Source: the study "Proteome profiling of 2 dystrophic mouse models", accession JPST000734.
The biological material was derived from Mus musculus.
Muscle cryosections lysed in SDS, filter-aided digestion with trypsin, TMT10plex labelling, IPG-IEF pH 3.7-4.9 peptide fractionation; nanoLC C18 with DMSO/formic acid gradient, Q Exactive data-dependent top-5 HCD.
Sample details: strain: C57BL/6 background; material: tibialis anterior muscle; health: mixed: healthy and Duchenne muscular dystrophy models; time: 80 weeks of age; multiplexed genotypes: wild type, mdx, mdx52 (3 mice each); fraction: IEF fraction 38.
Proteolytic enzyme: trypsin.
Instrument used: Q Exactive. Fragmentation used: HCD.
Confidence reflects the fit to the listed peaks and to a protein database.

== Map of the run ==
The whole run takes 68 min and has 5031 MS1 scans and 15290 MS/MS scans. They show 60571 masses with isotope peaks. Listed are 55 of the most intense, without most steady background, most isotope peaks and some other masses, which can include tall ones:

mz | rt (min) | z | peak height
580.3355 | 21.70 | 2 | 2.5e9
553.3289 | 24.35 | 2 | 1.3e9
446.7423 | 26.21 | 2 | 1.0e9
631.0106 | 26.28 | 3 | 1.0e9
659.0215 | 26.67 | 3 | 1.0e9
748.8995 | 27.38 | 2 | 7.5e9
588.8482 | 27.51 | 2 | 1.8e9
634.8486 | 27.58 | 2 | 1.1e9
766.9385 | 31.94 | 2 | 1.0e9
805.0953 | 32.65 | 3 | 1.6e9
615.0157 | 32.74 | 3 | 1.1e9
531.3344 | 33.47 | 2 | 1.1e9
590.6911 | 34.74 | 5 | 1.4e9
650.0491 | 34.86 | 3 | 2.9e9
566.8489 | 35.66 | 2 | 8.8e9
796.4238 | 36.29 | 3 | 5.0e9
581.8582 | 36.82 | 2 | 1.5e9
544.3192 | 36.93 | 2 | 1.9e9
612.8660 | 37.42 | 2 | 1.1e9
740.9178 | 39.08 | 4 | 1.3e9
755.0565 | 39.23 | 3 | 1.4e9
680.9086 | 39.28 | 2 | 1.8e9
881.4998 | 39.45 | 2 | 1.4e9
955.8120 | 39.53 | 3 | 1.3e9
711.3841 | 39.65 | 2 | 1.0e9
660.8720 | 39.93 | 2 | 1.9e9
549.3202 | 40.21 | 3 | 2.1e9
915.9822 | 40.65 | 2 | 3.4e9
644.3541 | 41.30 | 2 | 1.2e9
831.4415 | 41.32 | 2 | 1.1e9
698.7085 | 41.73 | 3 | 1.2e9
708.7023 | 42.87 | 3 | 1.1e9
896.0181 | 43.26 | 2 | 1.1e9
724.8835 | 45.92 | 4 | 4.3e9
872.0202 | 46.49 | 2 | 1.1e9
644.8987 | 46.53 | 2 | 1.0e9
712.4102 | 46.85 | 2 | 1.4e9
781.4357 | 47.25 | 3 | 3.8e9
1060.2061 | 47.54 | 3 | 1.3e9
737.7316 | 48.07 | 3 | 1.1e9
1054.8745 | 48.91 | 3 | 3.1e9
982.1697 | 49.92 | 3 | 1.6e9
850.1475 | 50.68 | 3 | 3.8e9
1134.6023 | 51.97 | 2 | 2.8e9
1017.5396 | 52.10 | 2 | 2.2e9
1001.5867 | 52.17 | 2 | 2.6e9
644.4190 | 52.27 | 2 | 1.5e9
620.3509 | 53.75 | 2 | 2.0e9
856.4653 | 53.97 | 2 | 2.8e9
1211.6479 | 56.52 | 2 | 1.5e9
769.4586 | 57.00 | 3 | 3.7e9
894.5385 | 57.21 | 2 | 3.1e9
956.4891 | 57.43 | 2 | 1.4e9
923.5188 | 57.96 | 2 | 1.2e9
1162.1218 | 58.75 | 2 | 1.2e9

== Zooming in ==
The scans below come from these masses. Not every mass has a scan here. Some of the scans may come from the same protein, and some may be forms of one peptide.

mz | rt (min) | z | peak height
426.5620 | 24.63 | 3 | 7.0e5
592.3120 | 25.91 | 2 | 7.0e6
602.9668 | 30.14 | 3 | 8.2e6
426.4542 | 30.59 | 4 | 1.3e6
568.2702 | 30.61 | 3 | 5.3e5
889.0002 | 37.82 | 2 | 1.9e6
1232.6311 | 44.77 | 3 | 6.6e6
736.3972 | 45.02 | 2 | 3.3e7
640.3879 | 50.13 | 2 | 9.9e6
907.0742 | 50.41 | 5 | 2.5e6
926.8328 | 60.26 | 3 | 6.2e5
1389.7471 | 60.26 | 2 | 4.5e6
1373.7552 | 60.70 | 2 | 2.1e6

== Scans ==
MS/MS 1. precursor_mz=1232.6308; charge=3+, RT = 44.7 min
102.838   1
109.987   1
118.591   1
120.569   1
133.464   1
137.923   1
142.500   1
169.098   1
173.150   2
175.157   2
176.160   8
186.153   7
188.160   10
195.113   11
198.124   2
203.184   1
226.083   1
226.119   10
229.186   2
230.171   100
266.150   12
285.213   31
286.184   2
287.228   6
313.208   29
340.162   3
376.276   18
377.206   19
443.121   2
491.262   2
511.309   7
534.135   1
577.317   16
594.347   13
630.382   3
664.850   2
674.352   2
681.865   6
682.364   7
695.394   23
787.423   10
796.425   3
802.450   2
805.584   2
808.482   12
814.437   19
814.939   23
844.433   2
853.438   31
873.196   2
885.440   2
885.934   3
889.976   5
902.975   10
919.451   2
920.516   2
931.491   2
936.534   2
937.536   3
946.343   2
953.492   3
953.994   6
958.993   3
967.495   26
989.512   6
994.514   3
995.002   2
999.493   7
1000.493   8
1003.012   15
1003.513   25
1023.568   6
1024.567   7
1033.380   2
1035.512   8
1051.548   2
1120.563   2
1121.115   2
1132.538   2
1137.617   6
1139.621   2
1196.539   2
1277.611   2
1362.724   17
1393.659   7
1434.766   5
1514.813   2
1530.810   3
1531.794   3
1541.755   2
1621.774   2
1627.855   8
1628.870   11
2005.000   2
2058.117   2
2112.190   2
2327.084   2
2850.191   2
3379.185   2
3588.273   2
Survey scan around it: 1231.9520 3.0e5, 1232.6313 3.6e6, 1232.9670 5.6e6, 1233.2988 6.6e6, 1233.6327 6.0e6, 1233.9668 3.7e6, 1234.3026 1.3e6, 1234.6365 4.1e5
Proposed sequence: (+229.16)-M(+15.99)PTFESEETK(+229.16)DVEAPPAPQNSQLTW(+31.99)K(+229.16)
Match confidence: 90%
Runners-up: -
From: Striatin-3 (Strn3, Q9ERG2)
Marked peaks: 230.171 = intact tag, 266.150 = APP internal, 340.162 = PQN internal, 376.276 = y(1), 377.206 = b(1), 491.262 = PPAPQ internal, 511.309 = b(3)-64, 577.317 = y(2)-17, 594.347 = y(2), 681.865 = y(9)(2+), 682.364 = y(9)(2+) 13C, 695.394 = y(3), 787.423 = b(5)-64, 808.482 = y(4), 814.437 = y(12)(2+), 814.939 = y(12)(2+) 13C, 885.440 = b(11)(2+), 885.934 = b(11)(2+) 13C, 936.534 = y(5), 999.493 = b(13)(2+), 1023.568 = y(6), 1024.567 = y(6) 13C, 1132.538 = b(8)-64, 1137.617 = y(7), 1196.539 = b(8), 1362.724 = y(9), 1530.810 = y(11), 1627.855 = y(12), 1628.870 = y(12) 13C

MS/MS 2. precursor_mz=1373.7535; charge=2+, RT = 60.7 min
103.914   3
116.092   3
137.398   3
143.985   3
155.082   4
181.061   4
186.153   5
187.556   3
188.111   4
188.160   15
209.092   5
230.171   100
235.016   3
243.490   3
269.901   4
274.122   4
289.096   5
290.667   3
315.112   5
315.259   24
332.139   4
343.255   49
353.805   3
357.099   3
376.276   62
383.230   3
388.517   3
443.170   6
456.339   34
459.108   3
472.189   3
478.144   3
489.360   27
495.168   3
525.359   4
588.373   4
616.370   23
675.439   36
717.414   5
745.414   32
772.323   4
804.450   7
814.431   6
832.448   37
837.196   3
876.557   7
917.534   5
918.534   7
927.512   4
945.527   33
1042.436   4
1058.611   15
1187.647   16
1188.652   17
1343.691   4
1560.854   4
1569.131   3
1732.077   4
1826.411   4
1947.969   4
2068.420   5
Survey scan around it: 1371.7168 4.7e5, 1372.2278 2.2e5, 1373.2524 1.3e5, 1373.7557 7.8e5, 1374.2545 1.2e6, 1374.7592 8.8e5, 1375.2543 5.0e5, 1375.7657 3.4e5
Proposed sequence: (+229.16)-LLC(+57.02)ESLLEPGC(+57.02)QLESLWIK(+229.16)
Match confidence: 99%
Runners-up: -
From: Ribonuclease inhibitor (Rnh1, Q91VI7)
Marked peaks: 155.082 = PG internal, 230.171 = intact tag, 274.122 = LC(+57.02) internal, 289.096 = C(+57.02)Q internal, 315.112 = PGC(+57.02) internal, 315.259 = a(1), 343.255 = b(1), 376.276 = y(1), 443.170 = PGC(+57.02)Q internal, 456.339 = b(2), 489.360 = y(2), 588.373 = a(3), 616.370 = b(3), 675.439 = y(3), 717.414 = a(4), 745.414 = b(4), 804.450 = a(5), 814.431 = b(5)-18, 832.448 = b(5), 917.534 = a(6), 927.512 = b(6)-18, 945.527 = b(6), 1058.611 = b(7), 1187.647 = b(8), 1188.652 = b(8) 13C

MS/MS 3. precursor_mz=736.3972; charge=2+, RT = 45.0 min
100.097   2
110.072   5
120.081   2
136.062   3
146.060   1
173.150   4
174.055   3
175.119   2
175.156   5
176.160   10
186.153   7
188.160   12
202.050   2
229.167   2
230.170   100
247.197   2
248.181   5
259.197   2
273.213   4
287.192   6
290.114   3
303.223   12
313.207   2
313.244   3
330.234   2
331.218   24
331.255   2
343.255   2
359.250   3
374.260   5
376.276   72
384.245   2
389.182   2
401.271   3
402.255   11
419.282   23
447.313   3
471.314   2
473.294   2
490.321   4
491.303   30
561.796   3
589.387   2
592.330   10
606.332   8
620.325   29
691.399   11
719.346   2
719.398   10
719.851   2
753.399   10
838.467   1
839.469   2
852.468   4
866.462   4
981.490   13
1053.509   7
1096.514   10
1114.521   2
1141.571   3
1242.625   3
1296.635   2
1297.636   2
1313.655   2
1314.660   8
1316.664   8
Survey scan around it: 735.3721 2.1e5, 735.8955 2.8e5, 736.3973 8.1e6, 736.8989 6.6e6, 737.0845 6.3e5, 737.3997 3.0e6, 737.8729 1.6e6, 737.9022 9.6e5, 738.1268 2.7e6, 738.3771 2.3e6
Proposed sequence: (+229.16)-TAW(+31.99)VFDDK(+229.16)
Match confidence: 90%
Runners-up: -
From: Eukaryotic translation initiation factor 2 subunit 1 (Eif2s1, Q6ZWX6)
Marked peaks: 120.081 = Imm-F, 230.170 = intact tag, 290.114 = AW(+31.99) internal, 303.223 = a(1), 331.218 = b(1), 359.250 = y(1)-17, 374.260 = a(2), 376.276 = y(1), 384.245 = b(2)-18, 389.182 = AW(+31.99)V internal, 402.255 = b(2), 473.294 = y(2)-18, 491.303 = y(2), 592.330 = a(3), 606.332 = y(3), 620.325 = b(3), 691.399 = a(4), 719.398 = b(4), 753.399 = y(4), 838.467 = a(5), 852.468 = y(5), 866.462 = b(5), 981.490 = b(6), 1053.509 = y(6)-17, 1096.514 = b(7), 1141.571 = y(7)

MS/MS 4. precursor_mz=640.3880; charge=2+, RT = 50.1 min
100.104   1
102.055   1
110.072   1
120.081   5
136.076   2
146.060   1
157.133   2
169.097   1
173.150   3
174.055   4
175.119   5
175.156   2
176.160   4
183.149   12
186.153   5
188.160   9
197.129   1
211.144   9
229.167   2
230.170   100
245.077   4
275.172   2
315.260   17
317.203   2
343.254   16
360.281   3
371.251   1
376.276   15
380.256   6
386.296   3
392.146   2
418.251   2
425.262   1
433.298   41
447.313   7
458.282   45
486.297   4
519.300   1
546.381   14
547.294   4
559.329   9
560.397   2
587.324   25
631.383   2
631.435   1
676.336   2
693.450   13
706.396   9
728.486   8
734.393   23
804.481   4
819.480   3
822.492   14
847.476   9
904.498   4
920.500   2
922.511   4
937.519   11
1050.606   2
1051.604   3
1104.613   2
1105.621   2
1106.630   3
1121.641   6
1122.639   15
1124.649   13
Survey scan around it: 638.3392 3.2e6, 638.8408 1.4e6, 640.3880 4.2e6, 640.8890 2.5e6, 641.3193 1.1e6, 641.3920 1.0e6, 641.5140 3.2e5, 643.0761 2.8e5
Proposed sequence: (+229.16)-IDEFIGK(+229.16)
Match confidence: 99%
Runners-up: -
From: Zinc finger protein ZPR1 (Zpr1, Q62384)
Marked peaks: 102.055 = Imm-E, 120.081 = Imm-F, 230.170 = intact tag, 245.077 = DE internal, 315.260 = a(1), 343.254 = b(1), 376.276 = y(1), 392.146 = DEF internal, 433.298 = y(2), 458.282 = b(2), 546.381 = y(3), 559.329 = a(3), 587.324 = b(3), 631.383 = prec-18(2+), 693.450 = y(4), 706.396 = a(4), 734.393 = b(4), 804.481 = y(5)-18, 819.480 = a(5), 822.492 = y(5), 847.476 = b(5), 904.498 = b(6), 920.500 = y(6)-17, 937.519 = y(6)

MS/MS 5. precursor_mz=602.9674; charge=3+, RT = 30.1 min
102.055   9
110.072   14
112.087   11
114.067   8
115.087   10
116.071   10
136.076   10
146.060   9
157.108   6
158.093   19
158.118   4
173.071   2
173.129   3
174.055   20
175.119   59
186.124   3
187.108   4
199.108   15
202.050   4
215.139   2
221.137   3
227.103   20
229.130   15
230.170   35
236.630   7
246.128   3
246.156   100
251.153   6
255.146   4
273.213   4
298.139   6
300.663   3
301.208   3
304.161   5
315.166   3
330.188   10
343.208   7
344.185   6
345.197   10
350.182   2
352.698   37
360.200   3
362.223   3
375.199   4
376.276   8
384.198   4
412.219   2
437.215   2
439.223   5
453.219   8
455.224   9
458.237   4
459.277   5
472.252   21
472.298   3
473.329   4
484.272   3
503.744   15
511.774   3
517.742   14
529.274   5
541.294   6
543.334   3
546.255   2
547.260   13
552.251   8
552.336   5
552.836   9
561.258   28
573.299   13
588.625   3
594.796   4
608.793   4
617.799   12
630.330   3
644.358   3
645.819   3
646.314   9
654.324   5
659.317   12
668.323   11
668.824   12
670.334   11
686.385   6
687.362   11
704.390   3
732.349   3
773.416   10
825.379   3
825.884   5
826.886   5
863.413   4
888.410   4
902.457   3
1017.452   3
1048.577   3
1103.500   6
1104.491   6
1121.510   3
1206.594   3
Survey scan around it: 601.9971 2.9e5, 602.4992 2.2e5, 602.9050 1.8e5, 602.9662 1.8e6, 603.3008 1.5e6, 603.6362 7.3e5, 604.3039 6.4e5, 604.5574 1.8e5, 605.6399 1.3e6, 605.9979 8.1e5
Proposed sequence: (+229.16)-DRGEW(+31.99)ESLTPEAR
Match confidence: 90%
Runners-up: -
From: Ubiquitin conjugation factor E4 (Ube4a, G3X9Y5)
Marked peaks: 102.055 = Imm-E, 112.087 = Imm-R-17, 157.108 = y(1)-18, 158.093 = y(1)-17, 175.119 = y(1), 199.108 = TP internal, 215.139 = LT internal, 227.103 = PE internal, 229.130 = y(2)-17, 230.170 = intact tag, 236.630 = y(4)(2+), 246.156 = y(2), 251.153 = b(2)(2+), 298.139 = PEA internal, 344.185 = b(4)(2+), 345.197 = b(1), 375.199 = y(3), 453.219 = b(5)(2+), 455.224 = y(4)-17, 472.252 = y(4), 484.272 = b(2)-17, 517.742 = b(6)(2+), 541.294 = b(3)-17, 552.251 = b(7)-18(2+), 561.258 = b(7)(2+), 573.299 = y(5), 608.793 = b(8)-18(2+), 617.799 = b(8)(2+), 659.317 = b(9)-18(2+), 668.323 = b(9)(2+), 668.824 = b(9)(2+) 13C, 670.334 = b(4)-17, 686.385 = y(6), 687.362 = b(4), 773.416 = y(7), 888.410 = b(5)-17, 902.457 = y(8), 1017.452 = b(6)-17, 1103.500 = b(7)-18, 1121.510 = b(7)

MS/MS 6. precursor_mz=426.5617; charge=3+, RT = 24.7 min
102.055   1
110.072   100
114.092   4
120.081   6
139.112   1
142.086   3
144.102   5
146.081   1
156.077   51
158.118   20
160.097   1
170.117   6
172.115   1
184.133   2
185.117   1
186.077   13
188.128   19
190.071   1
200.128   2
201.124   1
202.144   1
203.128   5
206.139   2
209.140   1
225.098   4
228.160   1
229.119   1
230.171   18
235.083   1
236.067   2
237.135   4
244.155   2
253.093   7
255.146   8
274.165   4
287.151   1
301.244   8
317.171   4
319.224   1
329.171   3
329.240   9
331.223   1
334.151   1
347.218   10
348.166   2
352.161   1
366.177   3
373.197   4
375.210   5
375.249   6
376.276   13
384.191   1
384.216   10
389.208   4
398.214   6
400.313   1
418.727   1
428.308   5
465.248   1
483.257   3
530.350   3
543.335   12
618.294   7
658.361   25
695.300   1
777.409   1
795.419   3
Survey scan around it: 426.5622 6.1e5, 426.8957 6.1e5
Proposed sequence: (+229.16)-VVDDHVEVH
Match confidence: 99%
Runners-up: -
From: Heat shock protein beta-6 (Hspb6, Q5EBG6)
Marked peaks: 102.055 = Imm-E, 110.072 = Imm-H, 156.077 = y(1), 201.124 = VE-28 internal, 225.098 = DH-28 internal, 229.119 = VE internal, 230.171 = intact tag, 237.135 = y(2)-18, 253.093 = DH internal, 255.146 = y(2), 301.244 = a(1), 329.240 = b(1), 352.161 = DHV internal, 366.177 = y(3)-18, 384.191 = y(3), 389.208 = b(5)-18(2+), 398.214 = b(5)(2+), 400.313 = a(2), 428.308 = b(2), 465.248 = y(4)-18, 483.257 = y(4), 543.335 = b(3), 658.361 = b(4), 777.409 = b(5)-18, 795.419 = b(5)

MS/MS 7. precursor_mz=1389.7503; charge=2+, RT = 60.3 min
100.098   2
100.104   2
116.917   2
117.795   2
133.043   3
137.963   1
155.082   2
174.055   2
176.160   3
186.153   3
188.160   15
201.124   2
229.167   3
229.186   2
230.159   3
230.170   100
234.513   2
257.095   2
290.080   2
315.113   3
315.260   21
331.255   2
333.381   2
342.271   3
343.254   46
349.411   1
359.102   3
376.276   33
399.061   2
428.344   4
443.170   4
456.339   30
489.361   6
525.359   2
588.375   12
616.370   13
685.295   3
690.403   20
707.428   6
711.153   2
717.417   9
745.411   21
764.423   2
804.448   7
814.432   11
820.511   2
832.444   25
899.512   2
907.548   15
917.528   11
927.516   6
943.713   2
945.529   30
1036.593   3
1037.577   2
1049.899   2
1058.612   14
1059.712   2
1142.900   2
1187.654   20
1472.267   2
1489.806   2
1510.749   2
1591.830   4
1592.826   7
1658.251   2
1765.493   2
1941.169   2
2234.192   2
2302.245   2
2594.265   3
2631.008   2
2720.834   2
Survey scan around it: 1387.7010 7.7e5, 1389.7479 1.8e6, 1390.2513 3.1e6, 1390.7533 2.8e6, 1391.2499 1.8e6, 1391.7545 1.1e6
Against scan 2, this peptide measures about 31.99 Da heavier. The peaks in common include scan 2's b(3), b(4), b(5), b(6), b(7), b(8), y(1) and y(2). Shifted by that mass: scan 2's y(3) to 707.428.
Proposed sequence: (+229.16)-LLC(+57.02)ESLLEPGC(+57.02)QLESLW(+31.99)IK(+229.16)
Match confidence: 90%
Runners-up: -
From: Ribonuclease inhibitor (Rnh1, Q91VI7)
Marked peaks: 133.043 = Imm-C(cam), 155.082 = PG internal, 201.124 = SL internal, 230.170 = intact tag, 290.080 = C(+57.02)E internal, 315.113 = PGC(+57.02) internal, 315.260 = a(1), 343.254 = b(1), 376.276 = y(1), 428.344 = a(2), 443.170 = PGC(+57.02)Q internal, 456.339 = b(2), 489.361 = y(2), 588.375 = a(3), 616.370 = b(3), 685.295 = PGC(+57.02)QLE internal, 690.403 = y(3)-17, 707.428 = y(3), 717.417 = a(4), 745.411 = b(4), 804.448 = a(5), 814.432 = b(5)-18, 820.511 = y(4), 832.444 = b(5), 907.548 = y(5), 917.528 = a(6), 927.516 = b(6)-18, 945.529 = b(6), 1036.593 = y(6), 1058.612 = b(7), 1187.654 = b(8), 1591.830 = y(11), 1592.826 = y(11) 13C

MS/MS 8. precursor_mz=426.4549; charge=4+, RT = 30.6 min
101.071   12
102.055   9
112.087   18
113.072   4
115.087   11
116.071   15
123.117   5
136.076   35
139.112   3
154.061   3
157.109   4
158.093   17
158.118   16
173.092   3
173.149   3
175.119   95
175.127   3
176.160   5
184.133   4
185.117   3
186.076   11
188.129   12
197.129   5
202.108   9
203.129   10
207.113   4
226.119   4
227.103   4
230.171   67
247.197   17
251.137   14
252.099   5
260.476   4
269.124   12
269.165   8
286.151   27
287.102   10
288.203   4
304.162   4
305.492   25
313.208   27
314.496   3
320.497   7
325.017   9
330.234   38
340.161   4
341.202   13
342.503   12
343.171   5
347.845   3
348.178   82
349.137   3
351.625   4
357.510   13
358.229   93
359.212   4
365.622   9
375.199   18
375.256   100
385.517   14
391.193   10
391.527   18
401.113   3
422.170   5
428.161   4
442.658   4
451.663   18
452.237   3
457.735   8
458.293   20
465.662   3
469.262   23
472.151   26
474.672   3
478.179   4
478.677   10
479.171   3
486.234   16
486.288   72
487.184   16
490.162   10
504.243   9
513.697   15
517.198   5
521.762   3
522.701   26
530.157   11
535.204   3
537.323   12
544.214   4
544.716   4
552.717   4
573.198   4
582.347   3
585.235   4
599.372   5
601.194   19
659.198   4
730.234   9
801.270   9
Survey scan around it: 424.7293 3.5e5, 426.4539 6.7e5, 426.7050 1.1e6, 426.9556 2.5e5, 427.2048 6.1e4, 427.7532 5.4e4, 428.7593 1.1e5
Proposed sequence: (+229.16)-QQLAAYQEEAER, carrying a calcium ion in place of two protons (+37.947 Da) at an undetermined site
Match confidence: 90%
Runners-up: -
From: Homer protein homolog 1 (Homer1, Q9Z2Y3)
Marked peaks: 101.071 = Imm-Q, 102.055 = Imm-E, 112.087 = Imm-R-17, 136.076 = Imm-Y, 157.109 = y(1)-18, 158.093 = y(1)-17, 175.119 = y(1), 230.171 = intact tag, 286.151 = y(2)-18, 304.162 = y(2), 330.234 = a(1), 358.229 = b(1), 375.199 = y(3), 458.293 = a(2), 469.262 = b(2)-17, 486.234 = y(4)-18, 486.288 = b(2), 504.243 = y(4), 517.198 = y(8)(2+), 530.157 = AYQE(+37.95) internal, 552.717 = y(9)(2+), 582.347 = b(3)-17, 599.372 = b(3)

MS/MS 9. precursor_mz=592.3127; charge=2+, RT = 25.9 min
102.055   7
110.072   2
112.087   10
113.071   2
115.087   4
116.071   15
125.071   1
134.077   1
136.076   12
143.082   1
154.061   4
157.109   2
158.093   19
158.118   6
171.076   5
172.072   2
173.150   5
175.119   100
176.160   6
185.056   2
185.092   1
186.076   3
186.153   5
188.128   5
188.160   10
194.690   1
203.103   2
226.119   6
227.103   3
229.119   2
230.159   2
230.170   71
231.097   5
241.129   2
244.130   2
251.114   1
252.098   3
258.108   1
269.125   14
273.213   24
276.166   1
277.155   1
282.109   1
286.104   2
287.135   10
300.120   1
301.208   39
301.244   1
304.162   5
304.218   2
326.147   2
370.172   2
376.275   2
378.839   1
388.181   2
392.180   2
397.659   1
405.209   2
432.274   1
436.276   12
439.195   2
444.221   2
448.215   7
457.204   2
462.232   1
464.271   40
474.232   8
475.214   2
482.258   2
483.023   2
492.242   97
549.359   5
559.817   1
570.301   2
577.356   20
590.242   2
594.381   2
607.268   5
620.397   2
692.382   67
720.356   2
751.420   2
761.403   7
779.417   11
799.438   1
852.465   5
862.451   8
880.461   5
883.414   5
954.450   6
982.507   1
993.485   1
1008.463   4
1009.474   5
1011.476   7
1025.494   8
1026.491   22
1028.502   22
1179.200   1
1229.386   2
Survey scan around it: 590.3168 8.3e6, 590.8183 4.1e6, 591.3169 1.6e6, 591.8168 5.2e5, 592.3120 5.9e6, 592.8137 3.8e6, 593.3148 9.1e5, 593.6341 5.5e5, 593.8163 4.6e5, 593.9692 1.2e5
Proposed sequence: (+229.16)-AYLDSTER
Match confidence: 99%
Runners-up: -
From: Cullin-5 (Cul5, Q9D5V5)
Marked peaks: 102.055 = Imm-E, 112.087 = Imm-R-17, 136.076 = Imm-Y, 157.109 = y(1)-18, 158.093 = y(1)-17, 175.119 = y(1), 203.103 = TE-28 internal, 229.119 = LD internal, 230.170 = intact tag, 231.097 = TE internal, 273.213 = a(1), 277.155 = YL internal, 287.135 = y(2)-17, 301.208 = b(1), 304.162 = y(2), 388.181 = y(3)-17, 392.180 = YLD internal, 405.209 = y(3), 436.276 = a(2), 464.271 = b(2), 474.232 = y(4)-18, 475.214 = y(4)-17, 492.242 = y(4), 549.359 = a(3), 577.356 = b(3), 590.242 = y(5)-17, 607.268 = y(5), 692.382 = b(4), 720.356 = y(6), 751.420 = a(5), 761.403 = b(5)-18, 779.417 = b(5), 852.465 = a(6), 862.451 = b(6)-18, 880.461 = b(6), 883.414 = y(7)

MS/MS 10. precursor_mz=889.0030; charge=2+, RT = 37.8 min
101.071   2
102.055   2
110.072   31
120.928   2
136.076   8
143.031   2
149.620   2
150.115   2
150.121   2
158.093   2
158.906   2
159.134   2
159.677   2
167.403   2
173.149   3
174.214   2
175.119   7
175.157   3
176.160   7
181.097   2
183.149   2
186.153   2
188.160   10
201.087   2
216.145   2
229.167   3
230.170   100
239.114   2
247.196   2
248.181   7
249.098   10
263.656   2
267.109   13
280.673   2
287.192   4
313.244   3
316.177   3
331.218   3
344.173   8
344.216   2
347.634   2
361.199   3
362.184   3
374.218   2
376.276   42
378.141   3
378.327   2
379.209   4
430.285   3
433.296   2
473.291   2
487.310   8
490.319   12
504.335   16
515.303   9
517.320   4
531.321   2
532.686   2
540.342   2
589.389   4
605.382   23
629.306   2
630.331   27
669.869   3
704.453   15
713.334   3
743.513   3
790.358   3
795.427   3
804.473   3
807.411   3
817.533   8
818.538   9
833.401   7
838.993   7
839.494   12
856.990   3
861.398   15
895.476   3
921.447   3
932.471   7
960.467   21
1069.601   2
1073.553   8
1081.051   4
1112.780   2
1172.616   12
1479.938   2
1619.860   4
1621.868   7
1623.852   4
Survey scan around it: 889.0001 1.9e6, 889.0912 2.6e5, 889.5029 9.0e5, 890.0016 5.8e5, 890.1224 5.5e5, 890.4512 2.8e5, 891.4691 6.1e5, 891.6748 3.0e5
Proposed sequence: (+229.16)-GK(+100.02)DC(+57.02)AVIVTQK(+229.16)
Match confidence: 90%
Runners-up: -
From: Proteasome subunit alpha type-6 (Psma6, Q9QUM9)
Marked peaks: 101.071 = Imm-Q, 230.170 = intact tag, 287.192 = b(1), 376.276 = y(1), 487.310 = a(2), 504.335 = y(2), 515.303 = b(2), 605.382 = y(3), 630.331 = b(3), 704.453 = y(4), 790.358 = b(4), 817.533 = y(5), 833.401 = a(5), 861.398 = b(5), 932.471 = a(6), 960.467 = b(6), 1073.553 = b(7), 1172.616 = b(8)

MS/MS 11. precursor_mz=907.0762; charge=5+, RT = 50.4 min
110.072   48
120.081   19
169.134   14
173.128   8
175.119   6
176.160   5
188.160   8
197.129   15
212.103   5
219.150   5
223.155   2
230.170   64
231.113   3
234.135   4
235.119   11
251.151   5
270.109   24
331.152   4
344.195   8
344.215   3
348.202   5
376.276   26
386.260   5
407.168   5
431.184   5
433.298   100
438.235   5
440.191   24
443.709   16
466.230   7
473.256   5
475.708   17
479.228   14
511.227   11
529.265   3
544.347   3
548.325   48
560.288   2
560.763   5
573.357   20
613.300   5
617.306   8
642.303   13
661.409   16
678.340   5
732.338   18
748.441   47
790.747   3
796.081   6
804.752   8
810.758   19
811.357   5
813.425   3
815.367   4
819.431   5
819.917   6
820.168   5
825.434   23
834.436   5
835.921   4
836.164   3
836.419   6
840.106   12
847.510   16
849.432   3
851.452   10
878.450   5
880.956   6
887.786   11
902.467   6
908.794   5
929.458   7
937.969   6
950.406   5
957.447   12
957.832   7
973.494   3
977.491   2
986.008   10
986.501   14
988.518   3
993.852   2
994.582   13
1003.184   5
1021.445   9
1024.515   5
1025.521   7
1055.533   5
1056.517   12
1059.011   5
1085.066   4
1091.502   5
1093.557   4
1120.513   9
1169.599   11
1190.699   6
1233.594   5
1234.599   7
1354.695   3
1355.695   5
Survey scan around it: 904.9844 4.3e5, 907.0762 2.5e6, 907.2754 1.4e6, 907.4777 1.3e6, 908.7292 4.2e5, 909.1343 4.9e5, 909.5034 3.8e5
Proposed sequence: (+229.16)-NESGDM(+15.99)AAVIHPNLQDQDWK(+229.16)PLHPGDPVFVSLDGK(+229.16) isolated at M+1
Match confidence: 85%
Runners-up: (+229.16)-NESGDM(+15.99)AAVIHPN(+0.98)LQDQDWK(+229.16)PLHPGDPVFVSLDGK(+229.16) [10%]
Either deamidation, or the instrument picked a heavier isotope.
From: Aspartoacylase (Aspa, Q8R3P0)
Marked peaks (best match): 110.072 = Imm-H, 120.081 = Imm-F, 230.170 = intact tag, 270.109 = PGD internal, 344.195 = PVF internal, 344.215 = b(1), 348.202 = IHP internal, 376.276 = y(1), 407.168 = HPGD internal, 433.298 = y(2), 466.230 = PGDPV internal, 473.256 = b(2), 548.325 = y(3), 560.288 = b(3), 613.300 = PGDPVF internal, 617.306 = b(4), 661.409 = y(4), 732.338 = b(5), 748.441 = y(5), 847.510 = y(6), 908.794 = b(20)(3+), 950.406 = b(7), 957.447 = b(8)-64, 994.582 = y(7), 1021.445 = b(8), 1024.515 = b(23)(3+), 1056.517 = b(9)-64, 1120.513 = b(9), 1169.599 = b(10)-64, 1190.699 = y(9), 1233.594 = b(10), 1234.599 = b(10) 13C

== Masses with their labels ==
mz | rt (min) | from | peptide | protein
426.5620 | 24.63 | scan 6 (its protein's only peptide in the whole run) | (+229.16)-VVDDHVEVH | Hspb6 (rests on one peptide)
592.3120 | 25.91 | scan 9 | (+229.16)-AYLDSTER | Cul5
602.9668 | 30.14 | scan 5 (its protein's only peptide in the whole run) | (+229.16)-DRGEW(+31.99)ESLTPEAR | Ube4a (rests on one peptide)
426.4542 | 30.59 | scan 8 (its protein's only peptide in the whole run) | (+229.16)-QQLAAYQEEAER with a calcium ion in place of two protons (+37.947 Da) (unlocalised) | Homer1 (rests on one peptide)
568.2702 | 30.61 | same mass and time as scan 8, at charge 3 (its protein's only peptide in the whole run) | (+229.16)-QQLAAYQEEAER with a calcium ion in place of two protons (+37.947 Da) (unlocalised) | Homer1 (rests on one peptide)
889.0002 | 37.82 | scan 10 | (+229.16)-GK(+100.02)DC(+57.02)AVIVTQK(+229.16) | Psma6
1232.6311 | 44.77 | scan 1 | (+229.16)-M(+15.99)PTFESEETK(+229.16)DVEAPPAPQNSQLTW(+31.99)K(+229.16) | Strn3
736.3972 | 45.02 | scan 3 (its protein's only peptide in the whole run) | (+229.16)-TAW(+31.99)VFDDK(+229.16) | Eif2s1 (rests on one peptide)
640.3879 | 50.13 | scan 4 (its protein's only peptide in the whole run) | (+229.16)-IDEFIGK(+229.16) | Zpr1 (rests on one peptide)
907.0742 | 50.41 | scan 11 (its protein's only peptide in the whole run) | (+229.16)-NESGDM(+15.99)AAVIHPNLQDQDWK(+229.16)PLHPGDPVFVSLDGK(+229.16) isolated at M+1 | Aspa (rests on one peptide)
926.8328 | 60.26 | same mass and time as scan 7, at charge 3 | (+229.16)-LLC(+57.02)ESLLEPGC(+57.02)QLESLW(+31.99)IK(+229.16) | Rnh1
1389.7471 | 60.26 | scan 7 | (+229.16)-LLC(+57.02)ESLLEPGC(+57.02)QLESLW(+31.99)IK(+229.16) | Rnh1
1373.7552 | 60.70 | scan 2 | (+229.16)-LLC(+57.02)ESLLEPGC(+57.02)QLESLWIK(+229.16) | Rnh1